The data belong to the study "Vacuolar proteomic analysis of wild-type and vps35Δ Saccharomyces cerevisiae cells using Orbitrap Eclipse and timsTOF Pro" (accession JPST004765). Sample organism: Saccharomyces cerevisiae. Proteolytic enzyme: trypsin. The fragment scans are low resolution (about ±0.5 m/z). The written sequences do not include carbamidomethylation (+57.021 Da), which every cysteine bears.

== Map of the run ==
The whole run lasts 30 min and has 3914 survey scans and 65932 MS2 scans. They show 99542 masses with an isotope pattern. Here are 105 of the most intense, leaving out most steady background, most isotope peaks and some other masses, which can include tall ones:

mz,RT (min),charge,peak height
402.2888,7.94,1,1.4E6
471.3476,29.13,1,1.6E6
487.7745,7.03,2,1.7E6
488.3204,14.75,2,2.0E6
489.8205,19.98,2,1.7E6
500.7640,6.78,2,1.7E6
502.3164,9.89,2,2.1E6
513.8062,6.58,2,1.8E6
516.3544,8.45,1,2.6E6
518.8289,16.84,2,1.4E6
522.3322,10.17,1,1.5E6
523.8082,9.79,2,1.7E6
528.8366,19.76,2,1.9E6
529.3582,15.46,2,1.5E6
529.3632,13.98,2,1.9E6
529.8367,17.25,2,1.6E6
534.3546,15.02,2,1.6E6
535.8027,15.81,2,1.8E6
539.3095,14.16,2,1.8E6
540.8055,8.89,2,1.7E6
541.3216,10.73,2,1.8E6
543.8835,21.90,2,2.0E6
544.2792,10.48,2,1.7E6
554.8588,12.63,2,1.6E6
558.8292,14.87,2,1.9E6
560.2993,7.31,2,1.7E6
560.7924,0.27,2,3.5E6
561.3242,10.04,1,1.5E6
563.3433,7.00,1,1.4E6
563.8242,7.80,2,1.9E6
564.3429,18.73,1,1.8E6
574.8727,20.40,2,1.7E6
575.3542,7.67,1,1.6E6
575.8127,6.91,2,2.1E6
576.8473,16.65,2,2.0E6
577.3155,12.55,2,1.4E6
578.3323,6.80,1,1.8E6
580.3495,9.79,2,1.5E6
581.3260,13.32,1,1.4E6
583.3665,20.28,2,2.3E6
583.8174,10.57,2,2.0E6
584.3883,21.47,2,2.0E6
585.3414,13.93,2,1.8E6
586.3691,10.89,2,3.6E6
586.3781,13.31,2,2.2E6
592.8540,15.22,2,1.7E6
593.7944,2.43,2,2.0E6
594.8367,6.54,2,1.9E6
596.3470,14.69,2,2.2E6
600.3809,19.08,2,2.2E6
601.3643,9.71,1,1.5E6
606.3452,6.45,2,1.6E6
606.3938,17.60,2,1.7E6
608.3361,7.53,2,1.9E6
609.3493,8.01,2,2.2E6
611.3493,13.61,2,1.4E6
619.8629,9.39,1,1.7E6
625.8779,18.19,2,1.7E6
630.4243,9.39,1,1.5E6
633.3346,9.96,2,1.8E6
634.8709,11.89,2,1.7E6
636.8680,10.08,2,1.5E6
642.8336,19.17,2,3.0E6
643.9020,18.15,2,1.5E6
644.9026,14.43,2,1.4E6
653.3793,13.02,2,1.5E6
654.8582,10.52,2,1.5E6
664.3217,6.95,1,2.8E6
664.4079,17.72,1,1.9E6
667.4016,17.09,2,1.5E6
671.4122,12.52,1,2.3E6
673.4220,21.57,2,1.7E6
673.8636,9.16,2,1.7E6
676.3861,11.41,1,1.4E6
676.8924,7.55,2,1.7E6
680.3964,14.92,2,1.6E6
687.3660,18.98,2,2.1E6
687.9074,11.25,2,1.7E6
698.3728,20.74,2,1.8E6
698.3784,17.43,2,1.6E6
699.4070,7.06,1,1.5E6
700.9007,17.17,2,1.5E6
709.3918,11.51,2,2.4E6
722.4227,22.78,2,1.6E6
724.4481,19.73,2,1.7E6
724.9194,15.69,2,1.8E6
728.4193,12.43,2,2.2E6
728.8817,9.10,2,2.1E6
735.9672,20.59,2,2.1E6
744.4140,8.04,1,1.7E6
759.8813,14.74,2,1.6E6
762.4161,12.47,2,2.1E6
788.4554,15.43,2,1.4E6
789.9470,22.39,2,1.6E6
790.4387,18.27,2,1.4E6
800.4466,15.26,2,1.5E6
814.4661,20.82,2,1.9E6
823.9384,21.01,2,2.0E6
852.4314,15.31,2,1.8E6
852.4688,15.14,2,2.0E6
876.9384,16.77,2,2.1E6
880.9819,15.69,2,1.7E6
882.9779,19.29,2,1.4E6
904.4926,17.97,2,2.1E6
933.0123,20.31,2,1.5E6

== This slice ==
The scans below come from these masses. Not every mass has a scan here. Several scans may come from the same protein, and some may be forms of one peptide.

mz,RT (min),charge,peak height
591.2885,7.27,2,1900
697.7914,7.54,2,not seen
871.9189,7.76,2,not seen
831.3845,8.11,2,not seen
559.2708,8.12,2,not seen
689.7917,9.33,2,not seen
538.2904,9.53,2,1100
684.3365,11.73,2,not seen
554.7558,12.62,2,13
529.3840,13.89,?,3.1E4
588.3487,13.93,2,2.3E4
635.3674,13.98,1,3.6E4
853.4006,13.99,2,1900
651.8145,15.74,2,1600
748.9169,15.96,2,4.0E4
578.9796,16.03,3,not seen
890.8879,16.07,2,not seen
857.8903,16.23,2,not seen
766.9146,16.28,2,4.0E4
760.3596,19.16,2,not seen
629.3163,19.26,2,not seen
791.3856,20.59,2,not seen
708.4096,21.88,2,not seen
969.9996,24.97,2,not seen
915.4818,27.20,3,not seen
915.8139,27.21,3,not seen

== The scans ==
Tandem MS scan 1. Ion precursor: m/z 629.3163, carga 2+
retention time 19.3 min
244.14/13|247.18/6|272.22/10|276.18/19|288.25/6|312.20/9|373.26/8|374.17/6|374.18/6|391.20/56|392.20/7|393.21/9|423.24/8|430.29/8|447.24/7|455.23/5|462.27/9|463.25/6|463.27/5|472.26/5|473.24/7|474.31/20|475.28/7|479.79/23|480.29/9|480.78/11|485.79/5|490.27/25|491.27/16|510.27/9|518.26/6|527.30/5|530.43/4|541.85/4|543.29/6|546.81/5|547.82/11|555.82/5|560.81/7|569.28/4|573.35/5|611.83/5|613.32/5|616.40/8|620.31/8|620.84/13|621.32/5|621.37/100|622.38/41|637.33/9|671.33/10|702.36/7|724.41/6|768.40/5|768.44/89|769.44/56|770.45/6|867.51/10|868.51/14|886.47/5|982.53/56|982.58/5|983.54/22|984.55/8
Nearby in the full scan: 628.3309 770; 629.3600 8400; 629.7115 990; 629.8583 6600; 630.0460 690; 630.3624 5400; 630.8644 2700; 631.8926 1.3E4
Top candidate: FQDVFFTTPR
Match confidence: high, 99%
Source protein: FACT complex subunit POB3 (POB3, Q04636)
Fragment ions: y2 at 272.22, b2 at 276.18, b3 at 391.20, b3 M+1 at 392.20, a4 at 462.27, b4-H2O at 472.26, b4-NH3 at 473.24, y4 at 474.31, y4 M+1 at 475.28, b4 at 490.27, y9++ at 555.82, y5 at 621.37, y5 M+1 at 622.38, b5 at 637.33, y6 at 768.44, y6 M+1 at 769.44, y7 at 867.51, b7-NH3 at 868.51, y8 at 982.53

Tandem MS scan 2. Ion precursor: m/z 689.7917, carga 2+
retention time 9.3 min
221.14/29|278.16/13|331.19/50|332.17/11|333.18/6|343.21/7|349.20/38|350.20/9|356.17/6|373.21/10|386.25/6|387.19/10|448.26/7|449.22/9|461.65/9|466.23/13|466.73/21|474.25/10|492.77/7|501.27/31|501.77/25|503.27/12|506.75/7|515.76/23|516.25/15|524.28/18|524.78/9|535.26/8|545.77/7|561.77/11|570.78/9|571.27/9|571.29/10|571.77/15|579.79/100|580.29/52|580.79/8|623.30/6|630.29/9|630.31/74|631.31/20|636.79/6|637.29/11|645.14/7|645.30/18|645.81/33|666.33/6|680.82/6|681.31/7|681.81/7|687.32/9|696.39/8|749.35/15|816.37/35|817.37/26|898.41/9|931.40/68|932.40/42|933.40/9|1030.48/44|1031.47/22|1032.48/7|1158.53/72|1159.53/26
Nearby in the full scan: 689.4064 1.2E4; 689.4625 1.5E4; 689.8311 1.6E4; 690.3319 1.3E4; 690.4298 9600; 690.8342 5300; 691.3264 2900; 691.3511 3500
Top candidate: KEDGAEGEDVQMA
Match confidence: high, 99%
Source protein: FACT complex subunit POB3 (POB3, Q04636)
Fragment ions: y2 at 221.14, y3-H2O at 331.19, y3 at 349.20, y3 M+1 at 350.20, b3-NH3 at 356.17, b3 at 373.21, y4 at 448.26, b5 at 501.27, b10++ at 515.76, b11++ at 579.79, b6 at 630.31, b6 M+1 at 631.31, b12++ at 645.30, precursor-H2O++ at 680.82, b7 at 687.32, y7 at 749.35, b8 at 816.37, b9 at 931.40, b9 M+1 at 932.40, b10 at 1030.48, b10 M+1 at 1031.47, b11 at 1158.53, b11 M+1 at 1159.53

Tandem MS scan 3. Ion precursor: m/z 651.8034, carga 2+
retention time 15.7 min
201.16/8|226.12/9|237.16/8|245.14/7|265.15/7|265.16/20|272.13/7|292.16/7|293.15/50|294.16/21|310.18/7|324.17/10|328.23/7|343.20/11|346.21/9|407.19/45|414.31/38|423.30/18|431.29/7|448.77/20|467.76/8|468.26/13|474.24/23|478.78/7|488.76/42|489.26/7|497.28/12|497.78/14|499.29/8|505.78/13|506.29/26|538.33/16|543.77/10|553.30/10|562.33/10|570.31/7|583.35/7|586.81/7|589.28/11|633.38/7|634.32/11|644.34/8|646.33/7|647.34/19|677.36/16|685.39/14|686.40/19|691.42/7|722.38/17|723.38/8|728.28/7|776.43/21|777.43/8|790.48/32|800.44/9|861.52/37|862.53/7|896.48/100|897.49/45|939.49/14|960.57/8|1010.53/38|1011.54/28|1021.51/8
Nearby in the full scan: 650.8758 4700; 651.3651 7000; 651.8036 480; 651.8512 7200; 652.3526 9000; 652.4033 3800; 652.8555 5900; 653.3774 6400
Top candidate: YENPNFDYLK
Match confidence: high, 99%
Source protein: Nuclear migration protein NUM1 (NUM1, Q00402)
Fragment ions: a2 at 265.16, b2 at 293.15, y5++ at 343.20, b3 at 407.19, y3 at 423.30, y7++ at 448.77, y8++ at 505.78, y4 at 538.33, y9++ at 570.31, y5 at 685.39, y7 at 896.48, y7 M+1 at 897.49, y8 at 1010.53, y8 M+1 at 1011.54

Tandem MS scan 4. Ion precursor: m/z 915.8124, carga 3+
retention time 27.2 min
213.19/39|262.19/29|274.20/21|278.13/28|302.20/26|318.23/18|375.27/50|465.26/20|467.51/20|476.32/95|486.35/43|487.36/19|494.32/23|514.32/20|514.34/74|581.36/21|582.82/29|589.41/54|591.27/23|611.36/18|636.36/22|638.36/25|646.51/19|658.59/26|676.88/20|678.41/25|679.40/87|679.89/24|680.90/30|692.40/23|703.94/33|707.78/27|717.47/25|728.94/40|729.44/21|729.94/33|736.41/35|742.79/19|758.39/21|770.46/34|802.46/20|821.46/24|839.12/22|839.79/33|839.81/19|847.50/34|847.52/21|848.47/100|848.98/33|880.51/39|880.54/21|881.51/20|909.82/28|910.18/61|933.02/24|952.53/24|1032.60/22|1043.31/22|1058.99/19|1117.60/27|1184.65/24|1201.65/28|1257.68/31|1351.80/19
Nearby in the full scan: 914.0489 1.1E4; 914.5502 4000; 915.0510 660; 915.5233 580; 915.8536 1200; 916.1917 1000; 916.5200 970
Top candidate: IVMGLYGLTTPQTVENFYQLTISR as its M+1 isotope
Match confidence: medium, 70%
Runners-up: IVMGLYGLTTPQTVEN(+0.98)FYQLTISR, very low, 15%; another sequence or form, very low, 15%
Source protein: Peptidyl-prolyl cis-trans isomerase D (CPR5, P35176)
Fragment ions (best match): b2 at 213.19, y2 at 262.19, y3 at 375.27, y4 at 476.32, a5 at 486.35, b5 at 514.34, y5 at 589.41, b13-H2O++ at 679.40, y6 at 717.47, b14-H2O++ at 728.94, b15++ at 802.46, b8 at 847.50, y14++ at 848.47, y7 at 880.51, precursor-H2O+++ at 909.82, b17++ at 933.02, y11-H2O at 1351.80

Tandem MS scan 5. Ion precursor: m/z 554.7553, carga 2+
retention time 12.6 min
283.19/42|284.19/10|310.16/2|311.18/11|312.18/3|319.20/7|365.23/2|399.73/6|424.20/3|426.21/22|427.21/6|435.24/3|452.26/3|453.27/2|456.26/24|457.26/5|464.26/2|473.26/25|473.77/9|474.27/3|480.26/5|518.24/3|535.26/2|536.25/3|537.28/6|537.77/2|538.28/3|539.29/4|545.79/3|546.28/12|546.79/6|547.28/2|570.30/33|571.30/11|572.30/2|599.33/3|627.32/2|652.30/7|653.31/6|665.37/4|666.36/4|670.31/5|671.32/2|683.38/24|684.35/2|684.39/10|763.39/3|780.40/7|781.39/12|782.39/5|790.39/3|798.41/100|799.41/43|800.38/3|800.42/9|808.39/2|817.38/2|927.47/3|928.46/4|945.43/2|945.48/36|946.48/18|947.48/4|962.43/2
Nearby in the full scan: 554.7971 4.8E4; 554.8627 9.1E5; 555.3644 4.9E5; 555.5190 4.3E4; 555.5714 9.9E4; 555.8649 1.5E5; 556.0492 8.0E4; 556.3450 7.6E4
Top candidate: YFDINHGDK
Match confidence: high, 99%
Source protein: Peptidyl-prolyl cis-trans isomerase D (CPR5, P35176)
Fragment ions: a2 at 283.19, b2 at 311.18, y3 at 319.20, y7++ at 399.73, b3 at 426.21, b3 M+1 at 427.21, y4 at 456.26, y4 M+1 at 457.26, y8++ at 473.26, b4 at 539.29, precursor-H2O++ at 545.79, y5 at 570.30, y5 M+1 at 571.30, b5 at 653.31, y6-H2O at 665.37, y6 at 683.38, y6 M+1 at 684.35, y7-H2O at 780.40, y7-NH3 at 781.39, y7-NH3 M+1 at 782.39, b6 at 790.39, y7 at 798.41, y7 M+1 at 799.41, y8-H2O at 927.47, y8-NH3 at 928.46, y8 at 945.48, y8 M+1 at 946.48, b8 at 962.43

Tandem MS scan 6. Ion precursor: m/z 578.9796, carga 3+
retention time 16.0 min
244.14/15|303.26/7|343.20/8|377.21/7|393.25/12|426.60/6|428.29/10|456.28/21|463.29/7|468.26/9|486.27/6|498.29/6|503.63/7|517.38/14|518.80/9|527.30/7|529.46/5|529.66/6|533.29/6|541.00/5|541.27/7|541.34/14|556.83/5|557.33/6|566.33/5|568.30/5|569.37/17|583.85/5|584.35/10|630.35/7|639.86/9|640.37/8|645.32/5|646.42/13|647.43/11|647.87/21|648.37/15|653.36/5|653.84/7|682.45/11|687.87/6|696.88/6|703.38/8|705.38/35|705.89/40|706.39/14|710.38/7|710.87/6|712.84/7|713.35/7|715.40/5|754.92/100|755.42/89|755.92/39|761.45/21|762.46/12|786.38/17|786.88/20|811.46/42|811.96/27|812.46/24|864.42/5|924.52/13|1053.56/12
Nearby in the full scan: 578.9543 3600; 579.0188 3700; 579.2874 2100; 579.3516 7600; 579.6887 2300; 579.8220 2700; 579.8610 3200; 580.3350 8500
Top candidate: ILVDQIEYDETIRK
Match confidence: high, 99%
Source protein: Nuclear migration protein NUM1 (NUM1, Q00402)
Fragment ions: y2 at 303.26, y4 at 517.38, y8++ at 527.30, a5 or y13+++ at 541.34, b5 at 569.37, y9++ at 583.85, y5 at 646.42, y10++ at 647.87, b6 at 682.45, y11++ at 705.38, y12++ at 754.92, y6 at 761.45, y6 M+1 at 762.46, b7 or y13++ at 811.46, y7 at 924.52, y8 at 1053.56

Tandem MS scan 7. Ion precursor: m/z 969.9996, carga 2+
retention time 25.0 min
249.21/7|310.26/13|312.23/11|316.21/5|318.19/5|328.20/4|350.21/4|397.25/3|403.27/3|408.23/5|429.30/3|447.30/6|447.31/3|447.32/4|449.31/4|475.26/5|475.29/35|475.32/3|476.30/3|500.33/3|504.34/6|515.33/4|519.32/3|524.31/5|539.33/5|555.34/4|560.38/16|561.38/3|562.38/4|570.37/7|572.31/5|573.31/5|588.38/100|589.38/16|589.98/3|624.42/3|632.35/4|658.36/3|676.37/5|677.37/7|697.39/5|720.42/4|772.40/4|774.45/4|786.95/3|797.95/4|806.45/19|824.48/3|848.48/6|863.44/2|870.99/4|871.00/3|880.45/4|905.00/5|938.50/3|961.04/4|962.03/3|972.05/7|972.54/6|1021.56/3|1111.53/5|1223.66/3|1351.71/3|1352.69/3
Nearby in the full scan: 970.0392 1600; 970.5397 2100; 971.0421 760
Top candidate: not identified

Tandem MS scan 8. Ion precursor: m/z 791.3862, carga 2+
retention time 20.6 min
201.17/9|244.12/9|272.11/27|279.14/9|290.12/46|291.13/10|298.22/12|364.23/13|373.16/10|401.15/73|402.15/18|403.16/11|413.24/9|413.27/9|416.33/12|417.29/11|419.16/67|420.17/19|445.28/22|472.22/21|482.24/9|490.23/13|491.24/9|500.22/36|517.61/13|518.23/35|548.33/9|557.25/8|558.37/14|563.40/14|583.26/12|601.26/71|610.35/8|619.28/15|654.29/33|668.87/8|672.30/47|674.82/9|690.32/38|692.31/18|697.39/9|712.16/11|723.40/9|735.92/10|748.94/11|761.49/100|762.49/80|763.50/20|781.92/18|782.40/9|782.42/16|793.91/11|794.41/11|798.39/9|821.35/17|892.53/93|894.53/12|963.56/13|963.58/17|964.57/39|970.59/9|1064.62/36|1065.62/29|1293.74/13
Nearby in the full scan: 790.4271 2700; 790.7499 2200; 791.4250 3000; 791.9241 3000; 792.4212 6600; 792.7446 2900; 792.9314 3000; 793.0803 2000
Top candidate: ECEVTAMPTFVLGK
Match confidence: high, 99%
Source protein: Thioredoxin-3, mitochondrial (TRX3, P25372)
Fragment ions: b2-H2O at 272.11, b2 at 290.12, b3-H2O at 401.15, b3-H2O M+1 at 402.15, y4 at 416.33, b3 at 419.16, b3 M+1 at 420.17, a4 at 490.23, b4-H2O at 500.22, b4 at 518.23, y5 at 563.40, b5-H2O at 601.26, b5 at 619.28, b6-H2O at 672.30, b6 at 690.32, y7 at 761.49, precursor-H2O++ at 782.42, b7 at 821.35, y8 at 892.53, y9 at 963.58, y10 at 1064.62, y10 M+1 at 1065.62

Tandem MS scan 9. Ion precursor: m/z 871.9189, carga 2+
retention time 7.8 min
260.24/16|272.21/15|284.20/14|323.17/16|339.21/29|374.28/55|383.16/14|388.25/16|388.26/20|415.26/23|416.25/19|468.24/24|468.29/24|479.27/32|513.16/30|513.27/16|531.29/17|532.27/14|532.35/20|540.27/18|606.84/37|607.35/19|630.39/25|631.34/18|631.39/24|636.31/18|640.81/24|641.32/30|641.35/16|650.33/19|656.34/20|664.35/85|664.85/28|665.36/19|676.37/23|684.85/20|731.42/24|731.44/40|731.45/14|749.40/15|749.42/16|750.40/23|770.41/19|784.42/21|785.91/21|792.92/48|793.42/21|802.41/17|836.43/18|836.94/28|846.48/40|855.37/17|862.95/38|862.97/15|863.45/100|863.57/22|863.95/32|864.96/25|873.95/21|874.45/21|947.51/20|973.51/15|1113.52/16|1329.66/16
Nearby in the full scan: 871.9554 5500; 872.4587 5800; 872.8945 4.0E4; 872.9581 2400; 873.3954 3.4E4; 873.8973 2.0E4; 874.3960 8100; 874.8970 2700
Top candidate: ASSGIN(+0.98)GAHTDTQQNLK
Match confidence: high, 98%
Source protein: Fumarate reductase 2 (OSM1, P21375)
Fragment ions: y2 at 260.24, y3 at 374.28, a5 at 388.26, b5 at 416.25, b6-H2O at 513.16, b6 at 531.29, y11++ at 606.84, y5 at 630.39, b8-H2O at 641.32, y12++ at 664.35, y6 at 731.44, y14++ at 749.42, y15++ at 792.92, y16++ at 836.43, y7 at 846.48, precursor-H2O++ at 862.95, y8 at 947.51, b12 at 1113.52

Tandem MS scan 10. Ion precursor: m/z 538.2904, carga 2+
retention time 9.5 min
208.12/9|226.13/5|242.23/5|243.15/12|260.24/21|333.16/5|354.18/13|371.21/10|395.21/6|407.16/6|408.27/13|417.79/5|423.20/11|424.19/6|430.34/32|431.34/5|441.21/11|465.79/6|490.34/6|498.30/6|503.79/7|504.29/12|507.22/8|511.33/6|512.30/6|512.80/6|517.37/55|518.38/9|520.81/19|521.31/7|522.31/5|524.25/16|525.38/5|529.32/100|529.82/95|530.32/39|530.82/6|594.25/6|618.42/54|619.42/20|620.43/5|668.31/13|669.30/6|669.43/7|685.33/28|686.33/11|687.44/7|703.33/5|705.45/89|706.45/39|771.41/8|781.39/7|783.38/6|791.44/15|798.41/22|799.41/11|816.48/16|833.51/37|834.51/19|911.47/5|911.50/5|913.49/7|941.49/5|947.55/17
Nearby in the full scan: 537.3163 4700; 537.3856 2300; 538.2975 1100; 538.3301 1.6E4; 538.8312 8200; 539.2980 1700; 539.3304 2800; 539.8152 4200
Top candidate: QNQSTSGILK
Match confidence: high, 99%
Source protein: ER-derived vesicles protein ERV29 (ERV29, P53337)
Fragment ions: b2-NH3 at 226.13, y2-H2O at 242.23, b2 at 243.15, y2 at 260.24, b3-NH3 at 354.18, b3 at 371.21, y8-H2O++ at 408.27, y4 at 430.34, y4 M+1 at 431.34, b4-NH3 at 441.21, y5 at 517.37, y5 M+1 at 518.38, precursor-H2O++ at 529.32, y6 at 618.42, y6 M+1 at 619.42, b7-H2O at 685.33, b7 at 703.33, y7 at 705.45, y7 M+1 at 706.45, b8-H2O at 798.41, b8 or y8-NH3 at 816.48, y8 at 833.51, y8 M+1 at 834.51, b9-H2O at 911.47, y9 at 947.55

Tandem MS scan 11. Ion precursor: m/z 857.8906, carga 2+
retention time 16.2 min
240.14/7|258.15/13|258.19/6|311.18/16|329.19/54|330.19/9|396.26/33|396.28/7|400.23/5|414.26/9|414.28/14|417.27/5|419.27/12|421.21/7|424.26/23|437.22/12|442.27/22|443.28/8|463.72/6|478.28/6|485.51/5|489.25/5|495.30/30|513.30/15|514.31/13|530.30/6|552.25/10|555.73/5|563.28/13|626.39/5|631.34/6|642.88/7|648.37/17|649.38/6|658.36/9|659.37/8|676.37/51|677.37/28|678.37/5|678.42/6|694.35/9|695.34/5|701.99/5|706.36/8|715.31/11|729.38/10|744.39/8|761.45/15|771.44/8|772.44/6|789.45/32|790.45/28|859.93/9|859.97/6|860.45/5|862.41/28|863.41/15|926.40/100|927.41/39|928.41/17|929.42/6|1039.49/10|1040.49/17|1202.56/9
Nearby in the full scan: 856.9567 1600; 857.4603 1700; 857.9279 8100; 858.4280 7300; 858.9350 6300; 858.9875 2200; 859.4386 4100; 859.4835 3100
Top candidate: (-17.03)-QIGCYALDSKEYER
Match confidence: fairly high, 90%
Source protein: Nuclear migration protein NUM1 (NUM1, Q00402)
Fragment ions: a4 at 414.28, b4-H2O at 424.26, b4 at 442.27, b4 M+1 at 443.28, y7++ at 463.72, a6 at 648.37, b6-H2O at 658.36, b6 at 676.37, b6 M+1 at 677.37, y5-H2O or b12++ at 706.36, a7 at 761.45, b7-H2O at 771.44, b7 at 789.45, y7 at 926.40, y7 M+1 at 927.41, y8 at 1039.49

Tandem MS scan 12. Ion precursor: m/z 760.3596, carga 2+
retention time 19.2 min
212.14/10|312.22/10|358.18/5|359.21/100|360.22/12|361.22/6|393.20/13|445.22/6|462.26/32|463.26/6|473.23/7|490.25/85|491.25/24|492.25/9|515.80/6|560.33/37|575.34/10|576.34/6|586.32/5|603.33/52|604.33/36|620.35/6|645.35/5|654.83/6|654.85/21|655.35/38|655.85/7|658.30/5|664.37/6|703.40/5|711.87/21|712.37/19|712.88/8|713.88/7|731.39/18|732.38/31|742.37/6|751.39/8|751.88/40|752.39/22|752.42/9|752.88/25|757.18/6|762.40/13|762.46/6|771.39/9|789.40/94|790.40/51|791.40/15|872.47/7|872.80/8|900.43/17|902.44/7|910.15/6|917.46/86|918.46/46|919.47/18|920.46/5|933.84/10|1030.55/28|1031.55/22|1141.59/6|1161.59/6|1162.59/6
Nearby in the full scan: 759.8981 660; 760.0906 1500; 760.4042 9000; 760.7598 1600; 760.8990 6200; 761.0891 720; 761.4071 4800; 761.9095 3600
Top candidate: PNFMIQGGDFTHR
Match confidence: high, 99%
Source protein: Peptidyl-prolyl cis-trans isomerase D (CPR5, P35176)
Fragment ions: b2 at 212.14, y2 at 312.22, b3 at 359.21, b3 M+1 at 360.22, a4 at 462.26, b4-NH3 at 473.23, b4 at 490.25, b4 M+1 at 491.25, y9++ at 515.80, y4 at 560.33, a5 at 575.34, b5-NH3 at 586.32, b5 at 603.33, y11++ at 654.85, y5-NH3 at 658.30, y12++ at 711.87, b6 at 731.39, y6 at 732.38, precursor-H2O++ at 751.39, b7-NH3 or y7-H2O at 771.39, y7 at 789.40, y7 M+1 at 790.40, y8-NH3 at 900.43, y8 at 917.46, y8 M+1 at 918.46, y9 at 1030.55, y9 M+1 at 1031.55, y10 at 1161.59, y10 M+1 at 1162.59

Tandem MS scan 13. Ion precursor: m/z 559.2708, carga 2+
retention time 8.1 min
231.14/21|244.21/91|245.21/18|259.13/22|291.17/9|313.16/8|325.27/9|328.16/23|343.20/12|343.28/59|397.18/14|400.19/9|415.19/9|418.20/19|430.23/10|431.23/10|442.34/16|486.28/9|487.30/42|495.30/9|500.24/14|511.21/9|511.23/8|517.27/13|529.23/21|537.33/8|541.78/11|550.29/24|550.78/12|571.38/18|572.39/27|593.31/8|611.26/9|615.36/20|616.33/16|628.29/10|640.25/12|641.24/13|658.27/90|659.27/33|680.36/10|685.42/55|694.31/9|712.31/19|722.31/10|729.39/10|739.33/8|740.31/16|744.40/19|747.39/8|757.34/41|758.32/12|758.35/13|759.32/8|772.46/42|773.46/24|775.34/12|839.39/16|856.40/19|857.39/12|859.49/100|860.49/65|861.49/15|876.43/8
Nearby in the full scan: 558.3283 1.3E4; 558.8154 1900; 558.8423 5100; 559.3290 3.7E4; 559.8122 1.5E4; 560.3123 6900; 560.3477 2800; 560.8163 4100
Top candidate: EESSNEVVPK
Match confidence: high, 99%
Source protein: FACT complex subunit POB3 (POB3, Q04636)
Fragment ions: a2 at 231.14, y2 at 244.21, b2 at 259.13, y3-H2O at 325.27, b3-H2O at 328.16, y3 at 343.28, b4-H2O at 415.19, y8++ at 430.23, y4 at 442.34, b5-H2O at 529.23, precursor-H2O++ at 550.29, y5 at 571.38, b6-H2O at 658.27, b6-H2O M+1 at 659.27, y6 at 685.42, b7-H2O at 757.34, y7 at 772.46, y7 M+1 at 773.46, b7 at 775.34, b8-H2O at 856.40, y8 at 859.49, y8 M+1 at 860.49

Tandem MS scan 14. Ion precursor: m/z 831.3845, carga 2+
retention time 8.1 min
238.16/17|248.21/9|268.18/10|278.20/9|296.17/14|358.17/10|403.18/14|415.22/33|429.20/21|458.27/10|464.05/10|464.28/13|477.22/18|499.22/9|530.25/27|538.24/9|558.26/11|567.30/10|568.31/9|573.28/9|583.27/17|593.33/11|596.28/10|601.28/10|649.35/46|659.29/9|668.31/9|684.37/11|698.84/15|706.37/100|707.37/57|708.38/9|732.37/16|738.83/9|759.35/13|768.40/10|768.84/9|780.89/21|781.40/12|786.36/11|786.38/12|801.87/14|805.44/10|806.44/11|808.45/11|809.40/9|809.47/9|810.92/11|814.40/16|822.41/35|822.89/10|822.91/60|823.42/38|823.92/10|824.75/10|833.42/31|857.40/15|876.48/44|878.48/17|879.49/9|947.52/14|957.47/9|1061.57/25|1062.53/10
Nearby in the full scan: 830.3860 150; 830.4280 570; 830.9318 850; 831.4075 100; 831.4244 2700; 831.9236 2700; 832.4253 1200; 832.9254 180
Top candidate: TPTDDANAAVGGQDTTK
Match confidence: high, 99%
Source protein: Mitochondrial import inner membrane translocase subunit TIM23 (TIM23, P32897)
Fragment ions: y2 at 248.21, b4 at 415.22, y4 at 464.28, b5 at 530.25, a6 at 573.28, b6-H2O at 583.27, b6 at 601.28, y6 at 649.35, y7 at 706.37, y7 M+1 at 707.37, y15++ at 732.37, b8-H2O at 768.40, y16++ at 780.89, b8 at 786.38, y8 at 805.44, precursor-H2O++ at 822.41, b9 at 857.40, y9 at 876.48, y10 at 947.52, y11 at 1061.57, y11 M+1 at 1062.53

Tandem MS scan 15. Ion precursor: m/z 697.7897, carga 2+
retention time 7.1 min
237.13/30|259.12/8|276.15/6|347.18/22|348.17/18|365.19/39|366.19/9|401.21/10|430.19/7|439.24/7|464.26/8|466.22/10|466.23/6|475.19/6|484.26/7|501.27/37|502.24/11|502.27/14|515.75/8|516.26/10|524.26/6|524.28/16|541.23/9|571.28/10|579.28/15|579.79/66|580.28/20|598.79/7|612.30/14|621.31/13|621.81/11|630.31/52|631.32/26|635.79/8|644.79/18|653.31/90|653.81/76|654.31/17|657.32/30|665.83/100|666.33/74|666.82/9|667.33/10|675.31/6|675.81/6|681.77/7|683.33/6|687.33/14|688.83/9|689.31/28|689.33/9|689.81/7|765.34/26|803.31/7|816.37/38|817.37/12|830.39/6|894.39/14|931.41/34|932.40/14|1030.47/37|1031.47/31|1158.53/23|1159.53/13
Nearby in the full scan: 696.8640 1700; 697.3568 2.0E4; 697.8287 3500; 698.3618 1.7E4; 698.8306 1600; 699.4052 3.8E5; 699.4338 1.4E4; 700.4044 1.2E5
Against scan 2, this peptide measures about 16.00 Da heavier. Shared peaks include scan 2's b6, b7, b8, b9, b10, b10++, b11 and b11++. Moved by the same mass, divided by the ion's charge: scan 2's b12++ to 653.31, y2 to 237.13, y3 to 365.19, y4 to 464.26, y7 to 765.34.
Top candidate: KEDGAEGEDVQM(+15.99)A
Match confidence: high, 99%
Source protein: FACT complex subunit POB3 (POB3, Q04636)
Fragment ions: y2 at 237.13, y3-H2O at 347.18, y3 at 365.19, y3 M+1 at 366.19, b4 at 430.19, y4 at 464.26, b9++ at 466.22, b5-NH3 at 484.26, b5 at 501.27, b5 M+1 at 502.24, b10++ at 515.75, y5 at 579.28, b11++ at 579.79, b6-H2O at 612.30, b6 at 630.31, b6 M+1 at 631.32, b12++ at 653.31, b7 at 687.33, precursor-H2O++ at 688.83, y7 at 765.34, b8 at 816.37, b8 M+1 at 817.37, y8 at 894.39, b9 at 931.41, b9 M+1 at 932.40, b10 at 1030.47, b11 at 1158.53, b11 M+1 at 1159.53

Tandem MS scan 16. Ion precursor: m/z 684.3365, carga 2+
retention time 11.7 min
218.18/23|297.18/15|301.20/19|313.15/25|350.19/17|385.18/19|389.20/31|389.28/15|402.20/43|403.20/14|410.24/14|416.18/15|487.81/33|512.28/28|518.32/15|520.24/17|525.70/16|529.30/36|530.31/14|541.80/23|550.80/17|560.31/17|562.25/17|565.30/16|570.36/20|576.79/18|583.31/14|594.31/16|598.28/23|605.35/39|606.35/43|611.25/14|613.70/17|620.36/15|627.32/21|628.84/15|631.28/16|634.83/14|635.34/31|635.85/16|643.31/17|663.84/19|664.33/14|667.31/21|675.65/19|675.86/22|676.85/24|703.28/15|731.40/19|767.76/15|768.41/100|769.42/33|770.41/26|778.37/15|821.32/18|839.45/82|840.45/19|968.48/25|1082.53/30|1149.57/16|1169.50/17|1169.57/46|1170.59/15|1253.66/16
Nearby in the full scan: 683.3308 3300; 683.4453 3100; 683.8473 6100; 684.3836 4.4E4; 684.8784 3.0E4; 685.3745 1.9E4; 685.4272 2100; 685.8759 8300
Top candidate: VVSNEAYSELEK
Match confidence: high, 99%
Source protein: Nuclear migration protein NUM1 (NUM1, Q00402)
Fragment ions: y3 at 389.20, b5-NH3 at 512.28, y4 at 518.32, b5 at 529.30, b5 M+1 at 530.31, y9++ at 541.80, b6-NH3 at 583.31, y5 at 605.35, y11++ at 634.83, precursor-H2O++ at 675.65, y6 at 768.41, y6 M+1 at 769.42, y7 at 839.45, y7 M+1 at 840.45, y8 at 968.48, y9 at 1082.53, y10 at 1169.57, y10 M+1 at 1170.59

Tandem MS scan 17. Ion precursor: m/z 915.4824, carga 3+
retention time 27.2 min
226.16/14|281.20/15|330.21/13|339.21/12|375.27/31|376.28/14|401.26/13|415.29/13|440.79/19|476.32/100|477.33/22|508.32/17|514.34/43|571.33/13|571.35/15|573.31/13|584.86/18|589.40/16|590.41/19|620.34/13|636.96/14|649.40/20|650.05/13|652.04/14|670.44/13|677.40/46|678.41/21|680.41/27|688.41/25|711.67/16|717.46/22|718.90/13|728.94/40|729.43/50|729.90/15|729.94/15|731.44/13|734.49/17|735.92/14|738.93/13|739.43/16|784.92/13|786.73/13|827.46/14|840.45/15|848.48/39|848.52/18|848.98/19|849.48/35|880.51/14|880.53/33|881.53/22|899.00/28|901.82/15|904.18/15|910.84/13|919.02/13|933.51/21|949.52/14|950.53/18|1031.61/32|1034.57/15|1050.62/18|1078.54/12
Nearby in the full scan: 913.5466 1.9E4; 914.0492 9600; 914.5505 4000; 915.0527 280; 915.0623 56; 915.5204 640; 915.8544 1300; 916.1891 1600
Top candidate: IVMGLYGLTTPQTVENFYQLTISR
Match confidence: high, 99%
Source protein: Peptidyl-prolyl cis-trans isomerase D (CPR5, P35176)
Fragment ions: y3 at 375.27, b4 at 401.26, y7++ at 440.79, y4 at 476.32, y4 M+1 at 477.33, b5 at 514.34, y9++ or y5-H2O at 571.33, y5 at 589.40, a6 at 649.40, b6 at 677.40, b6 M+1 at 678.41, b13++ at 688.41, y6 at 717.46, b14-H2O++ at 728.94, b7 at 734.49, y12++ at 735.92, y14++ at 848.48, y7 at 880.53, y7 M+1 at 881.53, y15++ at 899.00, y16++ at 949.52, b10-H2O at 1031.61, y18++ at 1034.57, b19++ at 1078.54

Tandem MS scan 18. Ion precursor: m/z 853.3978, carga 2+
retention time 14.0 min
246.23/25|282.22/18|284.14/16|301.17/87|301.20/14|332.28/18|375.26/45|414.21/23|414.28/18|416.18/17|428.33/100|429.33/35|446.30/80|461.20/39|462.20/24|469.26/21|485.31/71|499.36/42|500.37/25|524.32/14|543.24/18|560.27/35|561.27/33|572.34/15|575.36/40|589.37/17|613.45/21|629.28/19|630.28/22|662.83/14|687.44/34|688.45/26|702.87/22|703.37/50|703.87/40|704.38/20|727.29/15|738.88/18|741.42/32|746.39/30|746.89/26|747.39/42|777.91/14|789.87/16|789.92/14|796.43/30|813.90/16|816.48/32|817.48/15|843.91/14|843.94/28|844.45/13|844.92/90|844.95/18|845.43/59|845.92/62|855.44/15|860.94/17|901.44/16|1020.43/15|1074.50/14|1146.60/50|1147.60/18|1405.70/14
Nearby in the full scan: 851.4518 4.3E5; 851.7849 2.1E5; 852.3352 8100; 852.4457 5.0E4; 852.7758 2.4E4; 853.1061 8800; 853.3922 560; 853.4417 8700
Top candidate: WNCVSNEELQAEVK
Match confidence: high, 98%
Source protein: Nuclear migration protein NUM1 (NUM1, Q00402)
Fragment ions: y2 at 246.23, b2-NH3 at 284.14, b2 at 301.17, y3 at 375.26, y4-H2O at 428.33, y4-H2O M+1 at 429.33, y4 at 446.30, b3 at 461.20, b4-NH3 at 543.24, b4 at 560.27, b5-H2O at 629.28, b5-NH3 at 630.28, y6 at 687.44, y12++ at 703.37, y7 at 816.48, y7 M+1 at 817.48, precursor-H2O++ at 844.45, y10 at 1146.60, y10 M+1 at 1147.60, y12 at 1405.70

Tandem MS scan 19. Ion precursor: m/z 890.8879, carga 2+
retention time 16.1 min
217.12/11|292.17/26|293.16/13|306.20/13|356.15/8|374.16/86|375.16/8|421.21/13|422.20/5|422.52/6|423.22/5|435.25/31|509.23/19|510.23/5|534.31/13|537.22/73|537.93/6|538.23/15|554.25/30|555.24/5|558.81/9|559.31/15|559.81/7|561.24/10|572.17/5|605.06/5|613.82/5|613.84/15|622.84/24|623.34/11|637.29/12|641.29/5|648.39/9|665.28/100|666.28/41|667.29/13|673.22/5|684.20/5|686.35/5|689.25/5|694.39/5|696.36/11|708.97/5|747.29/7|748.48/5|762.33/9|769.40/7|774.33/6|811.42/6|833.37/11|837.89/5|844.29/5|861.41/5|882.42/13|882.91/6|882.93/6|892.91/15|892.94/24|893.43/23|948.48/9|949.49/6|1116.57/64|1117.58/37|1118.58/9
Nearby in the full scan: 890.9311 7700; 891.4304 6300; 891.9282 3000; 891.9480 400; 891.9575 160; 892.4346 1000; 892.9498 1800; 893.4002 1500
Top candidate: DEEYQPAGDELVEMR
Match confidence: high, 99%
Source protein: FACT complex subunit POB3 (POB3, Q04636)
Fragment ions: a2 at 217.12, y2 at 306.20, b3-H2O at 356.15, b3 at 374.16, b3 M+1 at 375.16, y3 at 435.25, a4 at 509.23, y4 at 534.31, b4 at 537.22, y10++ at 558.81, y11-H2O++ at 613.84, y11++ at 622.84, a5 at 637.29, b5-NH3 at 648.39, b5 at 665.28, b5 M+1 at 666.28, b6 at 762.33, b7 at 833.37, y8 at 948.48, y8 M+1 at 949.49, y10 at 1116.57, y10 M+1 at 1117.58

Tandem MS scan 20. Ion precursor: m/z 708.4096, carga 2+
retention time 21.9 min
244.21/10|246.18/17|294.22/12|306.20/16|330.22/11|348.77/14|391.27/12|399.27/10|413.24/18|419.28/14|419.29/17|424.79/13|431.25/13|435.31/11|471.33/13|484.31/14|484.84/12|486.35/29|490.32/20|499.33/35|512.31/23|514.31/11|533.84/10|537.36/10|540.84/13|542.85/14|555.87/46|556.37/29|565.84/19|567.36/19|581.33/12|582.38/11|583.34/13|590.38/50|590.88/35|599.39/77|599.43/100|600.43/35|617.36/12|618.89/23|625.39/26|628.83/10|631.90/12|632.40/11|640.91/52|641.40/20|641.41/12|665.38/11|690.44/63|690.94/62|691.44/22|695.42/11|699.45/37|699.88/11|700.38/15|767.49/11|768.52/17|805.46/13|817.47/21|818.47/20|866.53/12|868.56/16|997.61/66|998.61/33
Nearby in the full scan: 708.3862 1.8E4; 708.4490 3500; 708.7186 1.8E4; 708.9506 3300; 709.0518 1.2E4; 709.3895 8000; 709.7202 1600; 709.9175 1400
Top candidate: KPFLLPATELSTV
Match confidence: high, 99%
Source protein: FACT complex subunit POB3 (POB3, Q04636)
Fragment ions: y3 at 306.20, y4 at 419.29, b4 at 486.35, b9++ at 499.33, b10++ at 555.87, b5-H2O at 581.33, b5 at 599.43, b5 M+1 at 600.43, precursor-H2O++ at 699.45, b7 at 767.49, y8 at 817.47, b8 at 868.56, b9 at 997.61, b9 M+1 at 998.61

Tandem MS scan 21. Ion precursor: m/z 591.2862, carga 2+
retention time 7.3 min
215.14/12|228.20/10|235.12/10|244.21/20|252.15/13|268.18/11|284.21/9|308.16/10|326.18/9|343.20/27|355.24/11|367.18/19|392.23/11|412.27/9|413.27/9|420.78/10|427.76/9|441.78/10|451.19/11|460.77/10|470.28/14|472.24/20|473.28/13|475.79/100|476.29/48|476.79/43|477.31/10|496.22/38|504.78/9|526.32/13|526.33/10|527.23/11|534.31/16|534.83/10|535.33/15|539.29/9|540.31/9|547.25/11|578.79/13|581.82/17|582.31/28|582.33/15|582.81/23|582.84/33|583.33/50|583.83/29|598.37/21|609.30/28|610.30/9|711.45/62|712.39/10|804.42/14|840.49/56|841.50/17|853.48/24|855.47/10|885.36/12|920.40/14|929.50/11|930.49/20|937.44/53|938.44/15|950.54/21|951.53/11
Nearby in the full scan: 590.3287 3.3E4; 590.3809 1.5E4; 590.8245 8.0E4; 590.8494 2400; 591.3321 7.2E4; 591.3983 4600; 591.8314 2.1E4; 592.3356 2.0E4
Top candidate: no reliable match

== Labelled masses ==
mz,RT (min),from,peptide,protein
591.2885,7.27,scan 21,unassigned,-
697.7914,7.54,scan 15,KEDGAEGEDVQM(+15.99)A,POB3
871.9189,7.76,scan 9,ASSGIN(+0.98)GAHTDTQQNLK,OSM1
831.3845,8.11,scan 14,TPTDDANAAVGGQDTTK,TIM23
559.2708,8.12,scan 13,EESSNEVVPK,POB3
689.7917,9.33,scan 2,KEDGAEGEDVQMA,POB3
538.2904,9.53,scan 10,QNQSTSGILK,ERV29
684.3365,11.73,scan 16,VVSNEAYSELEK,NUM1
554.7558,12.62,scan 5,YFDINHGDK,CPR5
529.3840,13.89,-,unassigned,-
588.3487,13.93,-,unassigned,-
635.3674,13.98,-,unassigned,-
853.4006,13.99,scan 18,WNCVSNEELQAEVK,NUM1
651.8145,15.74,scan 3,YENPNFDYLK,NUM1
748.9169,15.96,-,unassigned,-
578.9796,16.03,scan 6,ILVDQIEYDETIRK,NUM1
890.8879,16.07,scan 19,DEEYQPAGDELVEMR,POB3
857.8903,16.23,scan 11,(-17.03)-QIGCYALDSKEYER,NUM1
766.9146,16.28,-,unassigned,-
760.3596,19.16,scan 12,PNFMIQGGDFTHR,CPR5
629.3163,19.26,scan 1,FQDVFFTTPR,POB3
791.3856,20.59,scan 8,ECEVTAMPTFVLGK,TRX3
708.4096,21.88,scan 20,KPFLLPATELSTV,POB3
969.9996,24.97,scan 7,unassigned,-
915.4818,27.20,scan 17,IVMGLYGLTTPQTVENFYQLTISR,CPR5
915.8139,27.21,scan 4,IVMGLYGLTTPQTVENFYQLTISR as its M+1 isotope (uncertain),CPR5

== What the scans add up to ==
- Scans 1, 2, 13, 15, 19 and 20: 5 peptides of FACT complex subunit POB3 (POB3, Q04636). These scans cover residues 43-55, 159-173, 192-214 and 245-254 of its 552 residues.
- Scans 3, 6, 11, 16 and 18: 5 peptides of Nuclear migration protein NUM1 (NUM1, Q00402). These scans cover residues 641-652, 1508-1521, 1775-1788, 1853-1862 and 2420-2433 of its 2748 residues.
- Scans 4, 5, 12 and 17: 3 peptides of Peptidyl-prolyl cis-trans isomerase D (CPR5, P35176). These scans cover residues 37-45, 50-73 and 89-101 of its 225 residues.